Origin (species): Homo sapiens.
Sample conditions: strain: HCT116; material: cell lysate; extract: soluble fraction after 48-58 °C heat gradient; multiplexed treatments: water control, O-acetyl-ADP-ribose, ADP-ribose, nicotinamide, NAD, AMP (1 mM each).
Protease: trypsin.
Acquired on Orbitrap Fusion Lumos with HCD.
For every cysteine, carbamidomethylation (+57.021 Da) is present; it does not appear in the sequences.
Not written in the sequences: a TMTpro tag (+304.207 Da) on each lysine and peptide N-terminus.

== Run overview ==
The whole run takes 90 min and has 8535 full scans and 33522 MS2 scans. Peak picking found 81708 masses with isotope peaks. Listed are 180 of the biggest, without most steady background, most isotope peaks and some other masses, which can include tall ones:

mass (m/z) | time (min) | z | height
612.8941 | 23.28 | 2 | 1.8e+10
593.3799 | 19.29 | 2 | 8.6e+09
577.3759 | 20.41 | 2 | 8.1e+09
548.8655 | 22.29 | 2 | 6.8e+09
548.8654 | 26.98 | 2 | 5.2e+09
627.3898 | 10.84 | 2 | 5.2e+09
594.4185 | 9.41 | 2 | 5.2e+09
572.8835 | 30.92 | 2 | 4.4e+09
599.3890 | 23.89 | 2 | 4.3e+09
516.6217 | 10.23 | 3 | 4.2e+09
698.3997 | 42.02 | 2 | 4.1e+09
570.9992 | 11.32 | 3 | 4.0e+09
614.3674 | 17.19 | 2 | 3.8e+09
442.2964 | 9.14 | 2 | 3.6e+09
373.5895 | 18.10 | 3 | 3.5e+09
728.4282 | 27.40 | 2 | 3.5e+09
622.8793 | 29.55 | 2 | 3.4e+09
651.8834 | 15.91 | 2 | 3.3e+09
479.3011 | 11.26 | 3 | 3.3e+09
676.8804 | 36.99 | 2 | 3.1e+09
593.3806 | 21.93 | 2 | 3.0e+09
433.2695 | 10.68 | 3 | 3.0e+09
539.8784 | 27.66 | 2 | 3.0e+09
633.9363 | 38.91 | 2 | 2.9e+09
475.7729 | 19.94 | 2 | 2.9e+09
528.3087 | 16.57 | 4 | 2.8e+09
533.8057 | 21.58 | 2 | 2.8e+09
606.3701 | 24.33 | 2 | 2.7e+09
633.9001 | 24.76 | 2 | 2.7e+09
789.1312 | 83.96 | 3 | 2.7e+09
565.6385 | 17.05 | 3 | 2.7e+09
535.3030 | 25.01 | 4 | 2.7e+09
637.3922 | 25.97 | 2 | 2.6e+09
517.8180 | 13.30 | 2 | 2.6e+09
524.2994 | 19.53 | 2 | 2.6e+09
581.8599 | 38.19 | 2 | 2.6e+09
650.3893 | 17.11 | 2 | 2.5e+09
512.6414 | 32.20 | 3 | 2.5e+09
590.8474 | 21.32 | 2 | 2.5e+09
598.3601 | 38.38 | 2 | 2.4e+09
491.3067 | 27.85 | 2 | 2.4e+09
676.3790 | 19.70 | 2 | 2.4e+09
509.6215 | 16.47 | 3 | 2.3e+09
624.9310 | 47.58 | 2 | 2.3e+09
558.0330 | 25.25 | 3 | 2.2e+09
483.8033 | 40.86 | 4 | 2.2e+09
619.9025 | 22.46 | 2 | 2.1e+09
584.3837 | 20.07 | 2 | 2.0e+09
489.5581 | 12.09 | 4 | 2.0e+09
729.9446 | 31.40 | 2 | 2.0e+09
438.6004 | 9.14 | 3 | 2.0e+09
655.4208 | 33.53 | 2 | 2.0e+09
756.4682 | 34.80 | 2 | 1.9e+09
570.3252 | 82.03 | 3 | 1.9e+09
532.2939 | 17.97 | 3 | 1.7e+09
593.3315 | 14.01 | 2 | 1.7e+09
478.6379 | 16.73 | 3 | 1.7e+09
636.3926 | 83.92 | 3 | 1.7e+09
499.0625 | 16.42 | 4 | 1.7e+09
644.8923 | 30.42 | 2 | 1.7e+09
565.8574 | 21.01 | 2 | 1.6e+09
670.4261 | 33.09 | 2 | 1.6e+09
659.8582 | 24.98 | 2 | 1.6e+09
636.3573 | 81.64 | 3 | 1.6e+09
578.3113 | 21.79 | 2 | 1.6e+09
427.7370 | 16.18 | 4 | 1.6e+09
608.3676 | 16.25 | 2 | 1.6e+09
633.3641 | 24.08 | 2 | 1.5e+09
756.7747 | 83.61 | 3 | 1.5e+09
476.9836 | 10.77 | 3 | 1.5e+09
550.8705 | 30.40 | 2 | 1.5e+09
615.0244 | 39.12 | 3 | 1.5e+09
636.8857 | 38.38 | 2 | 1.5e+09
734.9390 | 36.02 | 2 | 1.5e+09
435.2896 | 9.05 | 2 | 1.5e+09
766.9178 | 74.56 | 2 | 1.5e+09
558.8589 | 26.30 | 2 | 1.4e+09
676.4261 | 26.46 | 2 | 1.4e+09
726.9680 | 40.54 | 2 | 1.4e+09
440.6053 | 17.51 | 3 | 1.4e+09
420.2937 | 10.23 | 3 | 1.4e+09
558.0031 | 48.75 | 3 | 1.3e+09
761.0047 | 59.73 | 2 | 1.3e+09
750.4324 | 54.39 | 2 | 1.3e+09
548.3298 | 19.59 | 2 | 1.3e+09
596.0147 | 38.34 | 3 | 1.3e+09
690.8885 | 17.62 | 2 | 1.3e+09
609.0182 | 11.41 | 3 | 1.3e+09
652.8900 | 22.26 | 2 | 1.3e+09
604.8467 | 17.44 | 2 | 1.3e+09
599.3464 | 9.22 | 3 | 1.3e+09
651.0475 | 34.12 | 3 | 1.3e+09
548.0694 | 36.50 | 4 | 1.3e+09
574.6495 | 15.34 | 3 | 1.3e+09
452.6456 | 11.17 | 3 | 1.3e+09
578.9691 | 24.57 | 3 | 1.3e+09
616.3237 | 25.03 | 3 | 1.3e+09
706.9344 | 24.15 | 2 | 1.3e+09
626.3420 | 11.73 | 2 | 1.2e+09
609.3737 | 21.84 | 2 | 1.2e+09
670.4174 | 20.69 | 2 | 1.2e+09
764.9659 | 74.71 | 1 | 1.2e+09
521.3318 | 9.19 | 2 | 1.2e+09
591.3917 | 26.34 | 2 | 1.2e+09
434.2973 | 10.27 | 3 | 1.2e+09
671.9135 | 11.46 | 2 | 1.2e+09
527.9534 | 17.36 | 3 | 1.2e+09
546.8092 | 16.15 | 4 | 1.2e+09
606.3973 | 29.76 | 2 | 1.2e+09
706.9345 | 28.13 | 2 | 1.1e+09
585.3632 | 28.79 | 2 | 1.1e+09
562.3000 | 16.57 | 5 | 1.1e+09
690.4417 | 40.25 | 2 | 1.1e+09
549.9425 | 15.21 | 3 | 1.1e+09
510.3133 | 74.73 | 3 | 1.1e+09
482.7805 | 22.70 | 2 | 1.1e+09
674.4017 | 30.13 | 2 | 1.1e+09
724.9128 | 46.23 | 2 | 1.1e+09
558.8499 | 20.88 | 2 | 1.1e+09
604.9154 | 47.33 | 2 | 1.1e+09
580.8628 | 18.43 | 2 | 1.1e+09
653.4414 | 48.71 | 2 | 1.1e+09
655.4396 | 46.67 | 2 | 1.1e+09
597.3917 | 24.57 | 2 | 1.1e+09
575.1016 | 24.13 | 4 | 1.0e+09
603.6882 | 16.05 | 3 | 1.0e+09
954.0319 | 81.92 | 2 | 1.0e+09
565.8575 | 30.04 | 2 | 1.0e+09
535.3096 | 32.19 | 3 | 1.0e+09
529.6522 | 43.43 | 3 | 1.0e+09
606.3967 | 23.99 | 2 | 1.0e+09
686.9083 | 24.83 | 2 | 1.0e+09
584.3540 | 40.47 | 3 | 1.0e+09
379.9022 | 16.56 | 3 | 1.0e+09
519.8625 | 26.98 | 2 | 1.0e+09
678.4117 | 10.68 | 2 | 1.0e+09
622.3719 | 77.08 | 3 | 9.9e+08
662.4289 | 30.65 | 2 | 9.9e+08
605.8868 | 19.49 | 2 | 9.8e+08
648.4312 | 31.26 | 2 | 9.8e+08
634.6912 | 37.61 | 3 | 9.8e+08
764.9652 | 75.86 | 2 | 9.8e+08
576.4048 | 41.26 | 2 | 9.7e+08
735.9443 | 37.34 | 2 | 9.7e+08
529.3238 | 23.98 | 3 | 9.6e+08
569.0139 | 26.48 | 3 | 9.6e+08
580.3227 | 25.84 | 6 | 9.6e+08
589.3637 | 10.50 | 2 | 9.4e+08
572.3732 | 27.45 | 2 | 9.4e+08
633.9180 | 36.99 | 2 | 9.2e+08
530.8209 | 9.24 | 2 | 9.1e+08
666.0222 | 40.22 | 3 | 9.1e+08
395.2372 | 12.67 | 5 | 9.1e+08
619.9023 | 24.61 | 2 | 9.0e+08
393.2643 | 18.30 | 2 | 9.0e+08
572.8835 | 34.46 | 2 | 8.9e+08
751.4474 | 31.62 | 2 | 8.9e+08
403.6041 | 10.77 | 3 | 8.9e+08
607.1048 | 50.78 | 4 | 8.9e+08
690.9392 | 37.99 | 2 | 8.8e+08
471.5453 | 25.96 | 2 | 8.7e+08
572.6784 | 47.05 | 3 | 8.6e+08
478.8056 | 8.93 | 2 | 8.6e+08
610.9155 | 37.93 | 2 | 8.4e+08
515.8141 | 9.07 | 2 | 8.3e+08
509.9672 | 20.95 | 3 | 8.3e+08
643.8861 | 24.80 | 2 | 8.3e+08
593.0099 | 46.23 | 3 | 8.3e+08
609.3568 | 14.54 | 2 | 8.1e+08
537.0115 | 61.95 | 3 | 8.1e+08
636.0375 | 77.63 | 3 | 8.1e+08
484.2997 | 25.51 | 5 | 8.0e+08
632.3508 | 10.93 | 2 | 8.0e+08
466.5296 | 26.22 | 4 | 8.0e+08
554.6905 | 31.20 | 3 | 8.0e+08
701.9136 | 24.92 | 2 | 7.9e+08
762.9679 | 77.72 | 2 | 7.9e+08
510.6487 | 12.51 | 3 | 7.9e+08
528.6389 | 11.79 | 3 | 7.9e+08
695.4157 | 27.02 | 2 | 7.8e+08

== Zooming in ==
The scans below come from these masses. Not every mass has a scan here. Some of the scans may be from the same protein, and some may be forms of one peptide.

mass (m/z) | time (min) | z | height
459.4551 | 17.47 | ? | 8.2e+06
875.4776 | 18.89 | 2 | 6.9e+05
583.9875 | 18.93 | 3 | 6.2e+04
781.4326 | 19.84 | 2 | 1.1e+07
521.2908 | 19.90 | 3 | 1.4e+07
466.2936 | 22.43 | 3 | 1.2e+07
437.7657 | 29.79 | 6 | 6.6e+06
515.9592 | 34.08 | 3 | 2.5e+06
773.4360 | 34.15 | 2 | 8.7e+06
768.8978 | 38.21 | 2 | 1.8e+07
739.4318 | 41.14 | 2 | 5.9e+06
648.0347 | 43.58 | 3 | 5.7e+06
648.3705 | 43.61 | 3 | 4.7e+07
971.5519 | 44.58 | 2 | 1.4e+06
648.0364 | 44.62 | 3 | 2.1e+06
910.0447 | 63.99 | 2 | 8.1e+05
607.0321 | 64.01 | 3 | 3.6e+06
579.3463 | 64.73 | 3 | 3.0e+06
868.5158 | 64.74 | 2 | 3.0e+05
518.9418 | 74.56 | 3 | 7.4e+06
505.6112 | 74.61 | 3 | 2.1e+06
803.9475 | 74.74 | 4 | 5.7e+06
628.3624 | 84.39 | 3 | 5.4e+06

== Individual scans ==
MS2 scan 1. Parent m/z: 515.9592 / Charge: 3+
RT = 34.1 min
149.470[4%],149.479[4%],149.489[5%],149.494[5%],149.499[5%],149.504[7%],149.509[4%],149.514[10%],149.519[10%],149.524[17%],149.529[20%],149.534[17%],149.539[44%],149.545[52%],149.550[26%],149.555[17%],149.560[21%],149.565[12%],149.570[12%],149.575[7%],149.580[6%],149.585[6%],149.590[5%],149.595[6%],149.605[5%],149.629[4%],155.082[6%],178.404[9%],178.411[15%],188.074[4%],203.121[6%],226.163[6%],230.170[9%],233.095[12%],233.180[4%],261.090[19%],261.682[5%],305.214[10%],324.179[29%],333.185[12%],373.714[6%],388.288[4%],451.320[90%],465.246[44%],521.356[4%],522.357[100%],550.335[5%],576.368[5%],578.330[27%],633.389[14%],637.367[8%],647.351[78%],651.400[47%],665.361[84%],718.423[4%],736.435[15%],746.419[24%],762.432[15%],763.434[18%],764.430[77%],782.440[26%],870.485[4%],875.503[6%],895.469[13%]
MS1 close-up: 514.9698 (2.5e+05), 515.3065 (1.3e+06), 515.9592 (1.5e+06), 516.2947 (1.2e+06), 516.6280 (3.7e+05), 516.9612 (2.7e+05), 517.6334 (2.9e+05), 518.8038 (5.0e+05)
Putative IDs: {"CLSVMEAK": 0.99}
Protein: Alanine--tRNA ligase, cytoplasmic (AARS1, P49588)
Matched peaks:
| m/z | ion |
|---|---|
| 522.36 | y2 |
| 451.32 | y1 |
| 665.36 | b3 |
| 647.35 | b3-H2O |
| 764.43 | b4 |
| 651.40 | y3 |
| 465.25 | b1 |
| 578.33 | b2 |
| 782.44 | y4 |
| 746.42 | b4-H2O |
| 261.09 | int(ME) |
| 736.44 | a4 |
| 633.39 | y3-H2O |
| 895.47 | b5 |
| 233.10 | int(ME-CO) |
| 305.21 | cleaved tag |
| 637.37 | a3 |
| 226.16 | y1^2 |
| 261.68 | y2^2 |
| 550.34 | a2 |

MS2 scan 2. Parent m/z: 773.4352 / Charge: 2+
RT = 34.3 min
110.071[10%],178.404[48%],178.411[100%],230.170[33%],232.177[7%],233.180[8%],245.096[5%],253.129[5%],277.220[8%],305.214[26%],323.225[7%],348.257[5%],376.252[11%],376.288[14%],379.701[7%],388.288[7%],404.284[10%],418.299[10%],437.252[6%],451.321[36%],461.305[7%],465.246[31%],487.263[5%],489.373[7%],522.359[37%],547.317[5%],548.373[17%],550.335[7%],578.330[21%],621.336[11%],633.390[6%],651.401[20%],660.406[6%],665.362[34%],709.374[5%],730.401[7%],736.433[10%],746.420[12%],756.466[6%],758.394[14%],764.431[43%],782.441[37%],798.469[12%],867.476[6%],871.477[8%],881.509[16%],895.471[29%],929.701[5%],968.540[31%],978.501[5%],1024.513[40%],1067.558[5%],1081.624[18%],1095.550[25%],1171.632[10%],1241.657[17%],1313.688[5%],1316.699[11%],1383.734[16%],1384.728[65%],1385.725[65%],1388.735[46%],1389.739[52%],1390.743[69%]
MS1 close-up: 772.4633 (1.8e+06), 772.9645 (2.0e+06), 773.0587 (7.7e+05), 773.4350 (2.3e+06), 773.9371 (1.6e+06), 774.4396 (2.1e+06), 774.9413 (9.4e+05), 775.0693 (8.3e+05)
The same neutral mass as scan 1, at another charge and at about the same time. Recurring here: that scan's b2, b3, b4, b5, y1, y2, y3 and y4.
Putative IDs: {"CLSVMEAK": 0.99}
Protein: Alanine--tRNA ligase, cytoplasmic (AARS1, P49588)
Matched peaks:
| m/z | ion |
|---|---|
| 764.43 | b4 |
| 1024.51 | b6 |
| 522.36 | y2 |
| 782.44 | y4 |
| 451.32 | y1 |
| 665.36 | b3 |
| 465.25 | b1 |
| 968.54 | y6 |
| 895.47 | b5 |
| 305.21 | cleaved tag |
| 1095.55 | b7 |
| 578.33 | b2 |
| 651.40 | y3 |
| 1081.62 | y7 |
| 881.51 | y5 |
| 746.42 | b4-H2O |
| 736.43 | a4 |
| 550.34 | a2 |
| 633.39 | y3-H2O |
| 437.25 | a1 |
| 867.48 | a5 |
| 1067.56 | a7 |

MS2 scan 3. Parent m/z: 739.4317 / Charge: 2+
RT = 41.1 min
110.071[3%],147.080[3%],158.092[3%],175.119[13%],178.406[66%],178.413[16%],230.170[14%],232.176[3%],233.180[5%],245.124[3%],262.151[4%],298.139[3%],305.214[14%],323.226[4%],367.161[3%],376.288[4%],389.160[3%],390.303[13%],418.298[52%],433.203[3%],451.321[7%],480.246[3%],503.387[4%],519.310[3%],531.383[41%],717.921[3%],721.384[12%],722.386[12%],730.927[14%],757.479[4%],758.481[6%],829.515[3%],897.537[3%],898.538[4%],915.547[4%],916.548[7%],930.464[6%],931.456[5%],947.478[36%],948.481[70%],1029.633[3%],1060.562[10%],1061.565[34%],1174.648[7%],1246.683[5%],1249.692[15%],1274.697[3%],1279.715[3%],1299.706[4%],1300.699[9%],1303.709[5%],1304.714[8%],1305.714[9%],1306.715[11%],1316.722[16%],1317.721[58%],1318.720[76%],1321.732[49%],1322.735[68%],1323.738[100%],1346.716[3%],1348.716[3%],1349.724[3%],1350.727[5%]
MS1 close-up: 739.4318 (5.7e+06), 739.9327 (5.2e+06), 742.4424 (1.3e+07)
Putative IDs: {"LIPEASISTSR": 0.99}
Protein: 5-taurinomethyluridine-[tRNA] synthase subunit MTO1, mitochondrial (MTO1, Q9Y2Z2)
Matched peaks:
| m/z | ion |
|---|---|
| 418.30 | b1 |
| 531.38 | b2 |
| 947.48 | y9 |
| 305.21 | cleaved tag |
| 175.12 | y1 |
| 390.30 | a1 |
| 721.38 | y7 |
| 1060.56 | y10 |
| 262.15 | y2 |
| 503.39 | a2 |
| 915.55 | b6 |
| 757.48 | b4 |
| 245.12 | y2-NH3 |
| 298.14 | int(PEA) |
| 158.09 | y1-NH3 |
| 897.54 | b6-H2O |
| 433.20 | y4-NH3 |

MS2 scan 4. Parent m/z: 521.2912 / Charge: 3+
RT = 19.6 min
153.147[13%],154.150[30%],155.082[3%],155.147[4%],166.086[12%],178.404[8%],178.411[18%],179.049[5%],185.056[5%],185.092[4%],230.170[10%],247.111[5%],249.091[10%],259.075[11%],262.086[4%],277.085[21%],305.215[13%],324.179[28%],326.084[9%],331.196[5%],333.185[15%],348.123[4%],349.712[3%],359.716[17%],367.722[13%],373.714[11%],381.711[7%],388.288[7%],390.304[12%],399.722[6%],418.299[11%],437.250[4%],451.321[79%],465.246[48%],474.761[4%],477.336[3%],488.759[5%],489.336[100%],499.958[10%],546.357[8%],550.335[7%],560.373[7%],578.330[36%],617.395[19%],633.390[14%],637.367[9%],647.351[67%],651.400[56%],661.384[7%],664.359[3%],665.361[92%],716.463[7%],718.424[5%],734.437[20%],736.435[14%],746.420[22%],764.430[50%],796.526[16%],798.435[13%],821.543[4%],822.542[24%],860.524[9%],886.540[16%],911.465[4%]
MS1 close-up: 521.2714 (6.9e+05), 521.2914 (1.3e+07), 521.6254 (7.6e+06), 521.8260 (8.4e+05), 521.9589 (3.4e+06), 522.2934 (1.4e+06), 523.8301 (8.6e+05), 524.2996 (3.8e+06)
Relative to scan 2, this peptide measures about 16.00 Da heavier. The peaks in common include that scan's b1, b2, b3, b4, y1 and y3. Shifted by that mass: scan 2's b5 to 911.47, y4 to 798.44.
Putative IDs: {"CLSVM(+15.99)EAK": 0.99}
Protein: Alanine--tRNA ligase, cytoplasmic (AARS1, P49588)
Matched peaks:
| m/z | ion |
|---|---|
| 665.36 | b3 |
| 451.32 | y1 |
| 647.35 | b3-H2O |
| 651.40 | y3 |
| 764.43 | b4 |
| 465.25 | b1 |
| 578.33 | b2 |
| 746.42 | b4-H2O |
| 277.09 | int(M(+15.99)E) |
| 734.44 | y4-CH4SO |
| 633.39 | y3-H2O |
| 736.44 | a4 |
| 305.22 | cleaved tag |
| 798.44 | y4 |
| 367.72 | y4-CH4SO^2 |
| 259.08 | int(M(+15.99)E-H2O) |
| 249.09 | int(M(+15.99)E-CO) |
| 499.96 | prec-CH4SO^3 |
| 637.37 | a3 |
| 550.34 | a2 |
| 399.72 | y4^2 |
| 247.11 | int(VM(+15.99)) |
| 911.47 | b5 |
| 348.12 | int(M(+15.99)EA) |
| 437.25 | a1 |

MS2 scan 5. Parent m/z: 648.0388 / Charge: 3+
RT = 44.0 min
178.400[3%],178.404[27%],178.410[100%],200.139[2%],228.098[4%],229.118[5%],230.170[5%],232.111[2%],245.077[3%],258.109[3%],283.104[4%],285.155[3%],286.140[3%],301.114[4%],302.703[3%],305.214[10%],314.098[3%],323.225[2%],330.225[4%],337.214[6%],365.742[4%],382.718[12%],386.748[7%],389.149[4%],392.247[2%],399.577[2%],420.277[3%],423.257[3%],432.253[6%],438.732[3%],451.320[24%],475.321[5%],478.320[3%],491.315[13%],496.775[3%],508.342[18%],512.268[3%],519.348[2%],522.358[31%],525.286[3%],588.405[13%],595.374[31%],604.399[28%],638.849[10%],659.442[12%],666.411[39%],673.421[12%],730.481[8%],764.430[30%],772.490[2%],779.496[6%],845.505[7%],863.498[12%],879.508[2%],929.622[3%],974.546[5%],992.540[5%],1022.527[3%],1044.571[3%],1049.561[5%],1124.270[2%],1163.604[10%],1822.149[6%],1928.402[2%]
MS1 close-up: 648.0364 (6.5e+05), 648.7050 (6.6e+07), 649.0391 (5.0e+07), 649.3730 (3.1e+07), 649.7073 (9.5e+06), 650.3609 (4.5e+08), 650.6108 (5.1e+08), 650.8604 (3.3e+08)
Putative IDs: {"SVICVEGNIASGK": 0.99}
Protein: Thymidine kinase 2, mitochondrial (TK2, O00142)
Matched peaks:
| m/z | ion |
|---|---|
| 666.41 | y4 |
| 595.37 | y3 |
| 764.43 | b4 |
| 604.40 | b3 |
| 451.32 | y1 |
| 508.34 | y2 |
| 491.32 | b2 |
| 863.50 | b5 |
| 1163.60 | b8 |
| 305.21 | cleaved tag |
| 779.50 | y5 |
| 992.54 | b6 |
| 1049.56 | b7 |
| 301.11 | int(EGN) |
| 283.10 | int(EGN-H2O) |
| 389.15 | int(CVE) |
| 285.16 | int(GNI) |
| 286.14 | int(VEG) |
| 392.25 | b1 |

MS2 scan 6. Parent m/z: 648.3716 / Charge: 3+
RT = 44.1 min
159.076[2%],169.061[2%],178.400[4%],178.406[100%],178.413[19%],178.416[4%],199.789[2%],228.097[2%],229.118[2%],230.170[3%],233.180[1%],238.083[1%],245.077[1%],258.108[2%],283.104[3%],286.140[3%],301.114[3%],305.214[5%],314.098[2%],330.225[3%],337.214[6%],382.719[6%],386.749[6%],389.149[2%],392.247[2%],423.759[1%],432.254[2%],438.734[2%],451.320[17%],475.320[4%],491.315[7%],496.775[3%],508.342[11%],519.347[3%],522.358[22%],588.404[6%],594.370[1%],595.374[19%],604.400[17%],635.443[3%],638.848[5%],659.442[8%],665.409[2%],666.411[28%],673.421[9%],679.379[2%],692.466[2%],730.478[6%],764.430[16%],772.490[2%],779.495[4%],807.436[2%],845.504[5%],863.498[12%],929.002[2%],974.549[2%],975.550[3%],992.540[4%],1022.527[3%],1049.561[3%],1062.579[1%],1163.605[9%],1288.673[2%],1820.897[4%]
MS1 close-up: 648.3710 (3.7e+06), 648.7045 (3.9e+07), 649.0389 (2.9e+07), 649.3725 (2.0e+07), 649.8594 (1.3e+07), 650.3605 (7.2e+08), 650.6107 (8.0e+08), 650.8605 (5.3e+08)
Putative IDs: {"SVICVEGNIASGK via the M+1 peak": 0.99}
Protein: Thymidine kinase 2, mitochondrial (TK2, O00142)
Matched peaks:
| m/z | ion |
|---|---|
| 666.41 | y4 |
| 595.37 | y3 |
| 451.32 | y1 |
| 604.40 | b3 |
| 764.43 | b4 |
| 863.50 | b5 |
| 508.34 | y2 |
| 1163.61 | b8 |
| 491.32 | b2 |
| 305.21 | cleaved tag |
| 779.50 | y5 |
| 992.54 | b6 |
| 1049.56 | b7 |
| 301.11 | int(EGN) |
| 286.14 | int(VEG) |
| 283.10 | int(EGN-H2O) |
| 389.15 | int(CVE) |
| 392.25 | b1 |
| 1062.58 | y8-NH3 |

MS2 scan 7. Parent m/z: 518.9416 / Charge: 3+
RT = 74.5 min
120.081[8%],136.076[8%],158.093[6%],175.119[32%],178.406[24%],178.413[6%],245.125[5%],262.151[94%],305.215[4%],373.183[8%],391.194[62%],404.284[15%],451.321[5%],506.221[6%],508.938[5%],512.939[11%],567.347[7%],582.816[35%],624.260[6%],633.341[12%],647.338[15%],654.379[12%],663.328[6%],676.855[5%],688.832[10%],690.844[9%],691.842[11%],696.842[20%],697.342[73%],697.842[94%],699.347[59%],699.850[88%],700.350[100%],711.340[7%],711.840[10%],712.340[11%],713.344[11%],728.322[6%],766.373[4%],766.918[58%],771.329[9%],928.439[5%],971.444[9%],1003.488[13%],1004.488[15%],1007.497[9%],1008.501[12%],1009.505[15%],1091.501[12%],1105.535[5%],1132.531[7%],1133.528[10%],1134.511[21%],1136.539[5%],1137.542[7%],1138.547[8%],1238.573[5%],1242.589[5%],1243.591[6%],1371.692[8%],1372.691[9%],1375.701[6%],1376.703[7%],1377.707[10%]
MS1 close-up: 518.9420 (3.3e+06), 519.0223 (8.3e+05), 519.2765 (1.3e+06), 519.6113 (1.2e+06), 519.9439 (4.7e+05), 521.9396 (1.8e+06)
Putative IDs: no confident match

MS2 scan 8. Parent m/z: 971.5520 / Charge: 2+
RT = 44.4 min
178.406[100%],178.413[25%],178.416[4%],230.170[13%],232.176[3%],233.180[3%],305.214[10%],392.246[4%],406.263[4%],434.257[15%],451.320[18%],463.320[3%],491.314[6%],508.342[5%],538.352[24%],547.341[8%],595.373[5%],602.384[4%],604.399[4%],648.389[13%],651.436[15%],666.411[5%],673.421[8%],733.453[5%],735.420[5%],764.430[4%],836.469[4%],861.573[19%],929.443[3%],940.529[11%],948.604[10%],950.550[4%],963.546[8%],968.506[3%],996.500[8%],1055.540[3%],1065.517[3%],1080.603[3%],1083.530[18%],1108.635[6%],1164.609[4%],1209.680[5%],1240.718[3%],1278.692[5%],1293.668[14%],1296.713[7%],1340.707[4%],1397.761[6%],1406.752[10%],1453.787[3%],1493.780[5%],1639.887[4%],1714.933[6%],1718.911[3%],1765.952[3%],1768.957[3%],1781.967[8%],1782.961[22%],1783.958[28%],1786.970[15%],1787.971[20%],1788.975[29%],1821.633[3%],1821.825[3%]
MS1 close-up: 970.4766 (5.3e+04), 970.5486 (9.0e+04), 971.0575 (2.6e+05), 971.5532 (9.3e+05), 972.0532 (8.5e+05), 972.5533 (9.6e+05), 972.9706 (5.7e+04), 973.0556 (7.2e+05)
The same neutral mass as scan 5, in a different charge state and at about the same time. Recurring here: that scan's b1, b2, b3, b4, y1, y2, y3 and y4.
Putative IDs: {"SVICVEGNIASGK": 0.90}
Protein: Thymidine kinase 2, mitochondrial (TK2, O00142)
Matched peaks:
| m/z | ion |
|---|---|
| 451.32 | y1 |
| 305.21 | cleaved tag |
| 491.31 | b2 |
| 595.37 | y3 |
| 666.41 | y4 |
| 508.34 | y2 |
| 604.40 | b3 |
| 392.25 | b1 |
| 764.43 | b4 |
| 463.32 | a2 |

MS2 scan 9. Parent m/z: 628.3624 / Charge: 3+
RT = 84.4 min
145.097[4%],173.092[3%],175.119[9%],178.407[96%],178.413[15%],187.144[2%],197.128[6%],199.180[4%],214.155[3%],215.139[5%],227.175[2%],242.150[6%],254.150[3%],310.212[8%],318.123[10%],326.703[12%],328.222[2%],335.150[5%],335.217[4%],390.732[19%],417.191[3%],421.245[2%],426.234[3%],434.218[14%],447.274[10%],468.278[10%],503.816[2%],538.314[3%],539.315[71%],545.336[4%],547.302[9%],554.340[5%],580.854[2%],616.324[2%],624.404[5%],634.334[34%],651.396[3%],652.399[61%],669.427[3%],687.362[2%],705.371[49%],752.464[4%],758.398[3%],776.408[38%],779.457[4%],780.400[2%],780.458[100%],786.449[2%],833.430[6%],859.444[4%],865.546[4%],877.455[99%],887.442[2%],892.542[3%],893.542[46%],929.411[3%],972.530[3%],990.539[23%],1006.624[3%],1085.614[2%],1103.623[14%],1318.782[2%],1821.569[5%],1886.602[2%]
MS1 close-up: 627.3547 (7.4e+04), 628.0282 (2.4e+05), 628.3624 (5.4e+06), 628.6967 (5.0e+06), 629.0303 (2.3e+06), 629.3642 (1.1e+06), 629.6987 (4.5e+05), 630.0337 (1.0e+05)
Putative IDs: {"YAIQLITAASLVCR": 0.99}
Protein: RuvB-like 2 (RUVBL2, Q9Y230)
Matched peaks:
| m/z | ion |
|---|---|
| 780.46 | b4 |
| 877.46 | y8 |
| 539.32 | b2 |
| 652.40 | b3 |
| 705.37 | y6 |
| 893.54 | b5 |
| 776.41 | y7 |
| 634.33 | y5 |
| 990.54 | y9 |
| 434.22 | y3 |
| 1103.62 | y10 |
| 468.28 | b1 |
| 318.12 | y2-NH3 |
| 175.12 | y1 |
| 547.30 | y4 |
| 310.21 | int(LIT-H2O) |
| 197.13 | int(IT-H2O) |
| 242.15 | int(IQ) |
| 624.40 | a3 |
| 335.15 | y2 |
| 215.14 | int(IT) |
| 752.46 | a4 |
| 199.18 | int(LI-CO) |
| 145.10 | int(TA-CO) |
| 859.44 | y8-H2O |
| 865.55 | a5 |
| 417.19 | y3-NH3 |
| 972.53 | y9-H2O |
| 173.09 | int(TA) |
| 1006.62 | b6 |
| 758.40 | y7-H2O |
| 214.16 | int(IQ-CO) |
| 1085.61 | y10-H2O |
| 328.22 | int(LIT) |
| 187.14 | int(IT-CO) |
| 616.32 | y5-H2O |
| 687.36 | y6-H2O |
| 227.18 | int(LI) |

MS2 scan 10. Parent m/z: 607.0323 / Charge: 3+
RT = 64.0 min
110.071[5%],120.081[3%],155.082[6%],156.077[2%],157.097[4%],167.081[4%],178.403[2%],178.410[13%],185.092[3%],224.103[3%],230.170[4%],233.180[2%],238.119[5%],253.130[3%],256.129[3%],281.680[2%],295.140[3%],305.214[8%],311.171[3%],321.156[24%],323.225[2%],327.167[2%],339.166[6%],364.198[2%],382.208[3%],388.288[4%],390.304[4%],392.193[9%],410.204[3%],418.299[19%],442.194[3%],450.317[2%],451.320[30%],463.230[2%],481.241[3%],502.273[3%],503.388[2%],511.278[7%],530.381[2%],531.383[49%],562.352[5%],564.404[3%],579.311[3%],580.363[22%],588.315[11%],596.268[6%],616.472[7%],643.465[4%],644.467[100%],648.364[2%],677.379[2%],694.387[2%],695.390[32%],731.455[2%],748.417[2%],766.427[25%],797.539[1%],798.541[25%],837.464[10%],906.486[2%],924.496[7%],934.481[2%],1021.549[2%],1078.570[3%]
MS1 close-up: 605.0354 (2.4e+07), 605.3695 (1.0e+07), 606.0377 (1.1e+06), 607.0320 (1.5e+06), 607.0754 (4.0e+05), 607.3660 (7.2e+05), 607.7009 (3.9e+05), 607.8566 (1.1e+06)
Putative IDs: {"LLLPGPSAADEK": 0.99}
Protein: Peptidyl-prolyl cis-trans isomerase B (PPIB, P23284)
Matched peaks:
| m/z | ion |
|---|---|
| 644.47 | b3 |
| 531.38 | b2 |
| 695.39 | y3 |
| 451.32 | y1 |
| 766.43 | y4 |
| 798.54 | b5 |
| 580.36 | y2 |
| 418.30 | b1 |
| 588.32 | y9^2 |
| 837.46 | y5 |
| 305.21 | cleaved tag |
| 924.50 | y6 |
| 616.47 | a3 |
| 511.28 | y7^2 |
| 339.17 | int(PGPS) |
| 155.08 | int(PG) |
| 238.12 | int(PSA-H2O) |
| 562.35 | y2-H2O |
| 390.30 | a1 |
| 167.08 | int(PS-H2O) |
| 157.10 | int(PS-CO) |
| 442.19 | int(PSAAD) |
| 256.13 | int(PSA) |
| 1078.57 | y8 |
| 185.09 | int(PS) |
| 481.24 | int(PGPSAA) |
| 579.31 | y9-H2O^2 |
| 410.20 | int(PGPSA) |
| 502.27 | y7-H2O^2 |
| 503.39 | a2 |
| 1021.55 | y7 |
| 327.17 | int(PSAA) |
| 748.42 | y4-H2O |
| 677.38 | y3-H2O |
| 281.68 | y2-H2O^2 |
| 906.49 | y6-H2O |

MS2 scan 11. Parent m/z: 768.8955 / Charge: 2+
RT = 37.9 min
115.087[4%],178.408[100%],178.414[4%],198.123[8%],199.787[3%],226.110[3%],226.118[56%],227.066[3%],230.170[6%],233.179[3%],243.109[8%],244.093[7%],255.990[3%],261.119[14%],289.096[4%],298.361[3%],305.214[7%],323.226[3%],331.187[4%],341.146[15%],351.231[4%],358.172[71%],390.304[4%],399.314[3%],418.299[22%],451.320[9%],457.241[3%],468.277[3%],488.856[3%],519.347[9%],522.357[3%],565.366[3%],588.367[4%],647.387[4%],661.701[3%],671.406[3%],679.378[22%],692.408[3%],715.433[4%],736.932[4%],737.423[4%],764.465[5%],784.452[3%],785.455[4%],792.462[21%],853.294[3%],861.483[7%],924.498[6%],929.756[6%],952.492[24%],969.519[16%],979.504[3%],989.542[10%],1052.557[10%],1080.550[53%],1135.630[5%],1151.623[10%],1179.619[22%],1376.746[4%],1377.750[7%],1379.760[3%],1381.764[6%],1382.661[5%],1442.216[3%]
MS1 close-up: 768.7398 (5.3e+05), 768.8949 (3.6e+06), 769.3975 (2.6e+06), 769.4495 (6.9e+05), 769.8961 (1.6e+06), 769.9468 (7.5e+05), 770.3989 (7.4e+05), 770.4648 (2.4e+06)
Putative IDs: {"ITCLCQVPQN": 0.99}
Protein: Alanine--tRNA ligase, cytoplasmic (AARS1, P49588)
Matched peaks:
| m/z | ion |
|---|---|
| 358.17 | y3 |
| 226.12 | int(PQ) |
| 1080.55 | b6 |
| 952.49 | b5 |
| 679.38 | b3 |
| 418.30 | b1 |
| 1179.62 | b7 |
| 792.46 | b4 |
| 341.15 | y3-NH3 |
| 261.12 | y2 |
| 1052.56 | a6 |
| 1151.62 | a7 |
| 519.35 | b2 |
| 198.12 | int(PQ-CO) |
| 243.11 | y2-H2O |
| 305.21 | cleaved tag |
| 244.09 | y2-NH3 |
| 924.50 | a5 |
| 764.47 | a4 |
| 289.10 | int(CQ) |
| 390.30 | a1 |
| 457.24 | y4 |

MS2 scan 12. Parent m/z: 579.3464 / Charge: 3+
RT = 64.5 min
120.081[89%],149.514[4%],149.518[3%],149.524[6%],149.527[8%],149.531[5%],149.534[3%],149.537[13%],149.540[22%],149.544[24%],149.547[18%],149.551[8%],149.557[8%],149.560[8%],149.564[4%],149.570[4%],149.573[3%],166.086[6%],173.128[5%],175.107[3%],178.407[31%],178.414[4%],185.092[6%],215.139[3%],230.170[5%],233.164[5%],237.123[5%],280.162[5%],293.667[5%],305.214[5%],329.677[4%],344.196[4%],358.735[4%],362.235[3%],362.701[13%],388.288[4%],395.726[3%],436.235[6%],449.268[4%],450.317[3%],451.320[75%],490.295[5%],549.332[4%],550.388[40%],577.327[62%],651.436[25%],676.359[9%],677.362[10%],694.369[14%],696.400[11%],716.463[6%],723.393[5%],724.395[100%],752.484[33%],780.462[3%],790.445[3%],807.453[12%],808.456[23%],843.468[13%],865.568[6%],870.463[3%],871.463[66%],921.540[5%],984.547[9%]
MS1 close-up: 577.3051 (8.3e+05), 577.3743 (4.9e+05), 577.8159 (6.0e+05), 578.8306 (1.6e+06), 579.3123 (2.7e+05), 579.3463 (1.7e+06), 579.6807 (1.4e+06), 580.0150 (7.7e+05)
Putative IDs: {"GSQFFITTVK": 0.99}
Protein: Peptidyl-prolyl cis-trans isomerase B (PPIB, P23284)
Matched peaks:
| m/z | ion |
|---|---|
| 724.40 | b4 |
| 120.08 | imm. F |
| 451.32 | y1 |
| 871.46 | b5 |
| 577.33 | b3 |
| 550.39 | y2 |
| 752.48 | y4 |
| 651.44 | y3 |
| 843.47 | a5 |
| 696.40 | a4 |
| 984.55 | b6 |
| 865.57 | y5 |
| 305.21 | cleaved tag |
| 549.33 | a3 |
| 449.27 | b2 |
| 215.14 | int(IT) |
| 362.24 | b1 |

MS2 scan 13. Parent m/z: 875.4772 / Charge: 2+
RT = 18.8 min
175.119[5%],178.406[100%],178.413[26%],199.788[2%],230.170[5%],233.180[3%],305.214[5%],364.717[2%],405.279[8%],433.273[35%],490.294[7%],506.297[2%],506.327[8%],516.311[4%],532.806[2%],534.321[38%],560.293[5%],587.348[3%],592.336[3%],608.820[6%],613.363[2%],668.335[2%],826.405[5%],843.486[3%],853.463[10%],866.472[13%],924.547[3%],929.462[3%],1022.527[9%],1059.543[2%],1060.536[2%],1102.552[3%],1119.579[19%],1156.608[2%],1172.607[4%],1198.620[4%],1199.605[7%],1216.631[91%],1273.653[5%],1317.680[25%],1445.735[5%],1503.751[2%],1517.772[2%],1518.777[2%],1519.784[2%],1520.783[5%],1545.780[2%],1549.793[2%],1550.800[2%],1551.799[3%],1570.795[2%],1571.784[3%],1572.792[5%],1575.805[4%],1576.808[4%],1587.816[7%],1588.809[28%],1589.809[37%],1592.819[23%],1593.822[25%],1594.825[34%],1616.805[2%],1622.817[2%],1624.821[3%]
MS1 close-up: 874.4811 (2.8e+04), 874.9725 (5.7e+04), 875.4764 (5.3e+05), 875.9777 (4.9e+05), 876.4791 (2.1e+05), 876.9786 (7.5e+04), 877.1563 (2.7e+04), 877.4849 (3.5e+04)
Putative IDs: {"QTPPPVSATSGTFR": 0.99}
Protein: Homeobox-containing protein 1 (HMBOX1, Q6NT76)
Matched peaks:
| m/z | ion |
|---|---|
| 1216.63 | y12 |
| 534.32 | b2 |
| 433.27 | b1 |
| 1317.68 | y13 |
| 1119.58 | y11 |
| 866.47 | prec-H2O^2 |
| 1022.53 | y10 |
| 506.33 | a2 |
| 405.28 | a1 |
| 1199.61 | y12-NH3 |
| 608.82 | y12^2 |
| 175.12 | y1 |
| 560.29 | y11^2 |
| 826.41 | y8 |
| 305.21 | cleaved tag |
| 516.31 | b2-H2O |
| 1198.62 | y12-H2O |
| 1102.55 | y11-NH3 |
| 924.55 | b6 |
| 668.34 | y6 |
| 613.36 | b3-H2O |

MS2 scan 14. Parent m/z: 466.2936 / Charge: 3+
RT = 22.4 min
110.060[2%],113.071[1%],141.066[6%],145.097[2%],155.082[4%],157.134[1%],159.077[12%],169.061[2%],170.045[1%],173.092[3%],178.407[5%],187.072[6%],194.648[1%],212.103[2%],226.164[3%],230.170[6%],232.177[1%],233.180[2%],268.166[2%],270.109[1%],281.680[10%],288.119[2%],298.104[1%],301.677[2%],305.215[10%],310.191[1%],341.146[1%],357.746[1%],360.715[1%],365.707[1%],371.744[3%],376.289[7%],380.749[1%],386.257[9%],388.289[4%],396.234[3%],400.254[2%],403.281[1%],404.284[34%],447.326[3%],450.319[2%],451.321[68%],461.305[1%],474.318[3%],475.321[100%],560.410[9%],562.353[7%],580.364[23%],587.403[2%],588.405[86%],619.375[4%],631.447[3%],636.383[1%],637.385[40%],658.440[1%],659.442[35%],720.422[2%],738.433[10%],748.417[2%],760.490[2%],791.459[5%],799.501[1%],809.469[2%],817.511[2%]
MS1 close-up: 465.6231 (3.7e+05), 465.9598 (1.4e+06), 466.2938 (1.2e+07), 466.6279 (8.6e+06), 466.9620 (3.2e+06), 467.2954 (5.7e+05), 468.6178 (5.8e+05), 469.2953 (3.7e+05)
Putative IDs: {"VALATGEK": 0.99}
Protein: Peptidyl-prolyl cis-trans isomerase B (PPIB, P23284) (or a close relative)
Matched peaks:
| m/z | ion |
|---|---|
| 475.32 | b2 |
| 588.41 | b3 |
| 451.32 | y1 |
| 637.39 | y3 |
| 659.44 | b4 |
| 404.28 | b1 |
| 580.36 | y2 |
| 159.08 | int(TG) |
| 305.22 | cleaved tag |
| 738.43 | y4 |
| 281.68 | y2-H2O^2 |
| 560.41 | a3 |
| 376.29 | a1 |
| 562.35 | y2-H2O |
| 141.07 | int(TG-H2O) |
| 187.07 | int(GE) |
| 791.46 | y5-H2O |
| 619.38 | y3-H2O |
| 155.08 | int(AT-H2O) |
| 447.33 | a2 |
| 396.23 | y5-H2O^2 |
| 631.45 | a4 |
| 226.16 | y1^2 |
| 173.09 | int(AT) |
| 760.49 | b5 |
| 720.42 | y4-H2O |
| 145.10 | int(AT-CO) |
| 288.12 | int(TGE) |
| 809.47 | y5 |
| 817.51 | b6 |
| 169.06 | int(GE-H2O) |
| 310.19 | y3-H2O^2 |
| 270.11 | int(TGE-H2O) |
| 360.72 | y4-H2O^2 |
| 799.50 | b6-H2O |

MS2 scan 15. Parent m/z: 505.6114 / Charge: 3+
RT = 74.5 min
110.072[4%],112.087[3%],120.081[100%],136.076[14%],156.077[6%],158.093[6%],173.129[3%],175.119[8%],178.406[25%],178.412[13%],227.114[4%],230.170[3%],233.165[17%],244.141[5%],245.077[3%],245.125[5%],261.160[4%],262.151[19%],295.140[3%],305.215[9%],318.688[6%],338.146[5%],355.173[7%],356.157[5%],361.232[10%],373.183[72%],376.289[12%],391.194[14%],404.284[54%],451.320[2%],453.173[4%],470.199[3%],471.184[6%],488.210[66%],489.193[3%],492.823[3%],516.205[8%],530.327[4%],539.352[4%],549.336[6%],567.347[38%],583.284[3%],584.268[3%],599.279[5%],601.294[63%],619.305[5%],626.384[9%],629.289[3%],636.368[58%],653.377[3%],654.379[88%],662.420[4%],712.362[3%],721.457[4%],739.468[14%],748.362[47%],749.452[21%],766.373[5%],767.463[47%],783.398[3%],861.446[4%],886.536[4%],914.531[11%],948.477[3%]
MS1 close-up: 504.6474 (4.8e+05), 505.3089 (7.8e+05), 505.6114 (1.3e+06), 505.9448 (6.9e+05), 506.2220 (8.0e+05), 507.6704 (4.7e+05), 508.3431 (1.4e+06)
Putative IDs: {"VYSLFLDE(-18.01)SR": 0.70, "VYSLFLDES(-18.01)R": 0.10, "VYSLFLD(-18.01)ESR": 0.05}
The fragments leave the site open.
Protein: RuvB-like 2 (RUVBL2, Q9Y230)
Matched peaks (top candidate):
| m/z | ion |
|---|---|
| 120.08 | imm. F |
| 654.38 | b3 |
| 373.18 | y3 |
| 488.21 | y4 |
| 601.29 | y5 |
| 636.37 | b3-H2O |
| 404.28 | b1 |
| 748.36 | y6 |
| 767.46 | b4 |
| 567.35 | b2 |
| 749.45 | b4-H2O |
| 262.15 | y2 |
| 233.17 | int(LF-CO) |
| 136.08 | imm. Y |
| 739.47 | a4 |
| 376.29 | a1 |
| 914.53 | b5 |
| 626.38 | a3 |
| 305.22 | cleaved tag |
| 175.12 | y1 |
| 355.17 | y3-H2O |
| 549.34 | b2-H2O |
| 471.18 | y4-NH3 |
| 158.09 | y1-NH3 |
| 245.13 | y2-NH3 |
| 356.16 | y3-NH3 |
| 244.14 | y2-H2O |
| 539.35 | a2 |
| 861.45 | y7 |
| 886.54 | a5 |
| 261.16 | int(LF) |
| 948.48 | y8 |
| 470.20 | y4-H2O |
| 584.27 | y5-NH3 |
| 583.28 | y5-H2O |
| 112.09 | imm. R-NH3 |

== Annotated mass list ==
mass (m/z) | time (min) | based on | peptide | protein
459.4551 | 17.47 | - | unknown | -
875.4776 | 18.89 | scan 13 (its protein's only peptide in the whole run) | QTPPPVSATSGTFR | HMBOX1 (rests on one peptide)
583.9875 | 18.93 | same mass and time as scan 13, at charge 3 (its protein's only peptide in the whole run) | QTPPPVSATSGTFR | HMBOX1 (rests on one peptide)
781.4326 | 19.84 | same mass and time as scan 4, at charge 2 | CLSVM(+15.99)EAK | AARS1
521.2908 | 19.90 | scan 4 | CLSVM(+15.99)EAK | AARS1
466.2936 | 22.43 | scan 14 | VALATGEK | PPIB (or a close relative)
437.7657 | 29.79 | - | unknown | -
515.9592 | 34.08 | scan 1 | CLSVMEAK | AARS1
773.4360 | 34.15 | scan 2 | CLSVMEAK | AARS1
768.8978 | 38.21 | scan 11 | ITCLCQVPQN | AARS1
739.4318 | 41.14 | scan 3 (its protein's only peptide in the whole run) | LIPEASISTSR | MTO1 (rests on one peptide)
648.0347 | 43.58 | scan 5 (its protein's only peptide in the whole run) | SVICVEGNIASGK | TK2 (rests on one peptide)
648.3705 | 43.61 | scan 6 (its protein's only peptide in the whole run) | SVICVEGNIASGK via the M+1 peak | TK2 (rests on one peptide)
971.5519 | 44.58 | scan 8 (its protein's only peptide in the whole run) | SVICVEGNIASGK | TK2 (rests on one peptide)
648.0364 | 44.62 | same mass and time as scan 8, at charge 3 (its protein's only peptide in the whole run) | SVICVEGNIASGK | TK2 (rests on one peptide)
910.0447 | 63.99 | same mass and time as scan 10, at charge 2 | LLLPGPSAADEK | PPIB
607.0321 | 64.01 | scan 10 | LLLPGPSAADEK | PPIB
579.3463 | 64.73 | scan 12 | GSQFFITTVK | PPIB
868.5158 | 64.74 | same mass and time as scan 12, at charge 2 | GSQFFITTVK | PPIB
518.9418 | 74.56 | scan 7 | unknown | -
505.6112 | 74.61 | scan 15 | VYSLFLDE(-18.01)SR (site uncertain) | RUVBL2
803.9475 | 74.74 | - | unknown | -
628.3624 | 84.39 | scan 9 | YAIQLITAASLVCR | RUVBL2

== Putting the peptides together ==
- Scans 1, 2, 4 and 11: 2 peptides of Alanine--tRNA ligase, cytoplasmic (AARS1, P49588). These scans cover residues 773-780 and 899-908 of its 968 residues.
- Scans 9 and 15: 2 peptides of RuvB-like 2 (RUVBL2, Q9Y230). These scans cover residues 401-414 and 429-438 of its 463 residues.
- Scans 10, 12 and 14: 3 peptides of Peptidyl-prolyl cis-trans isomerase B (PPIB, P23284). These scans cover residues 25-36, 77-84 and 149-158 of its 216 residues. 1 of the peptides could also come from a close relative.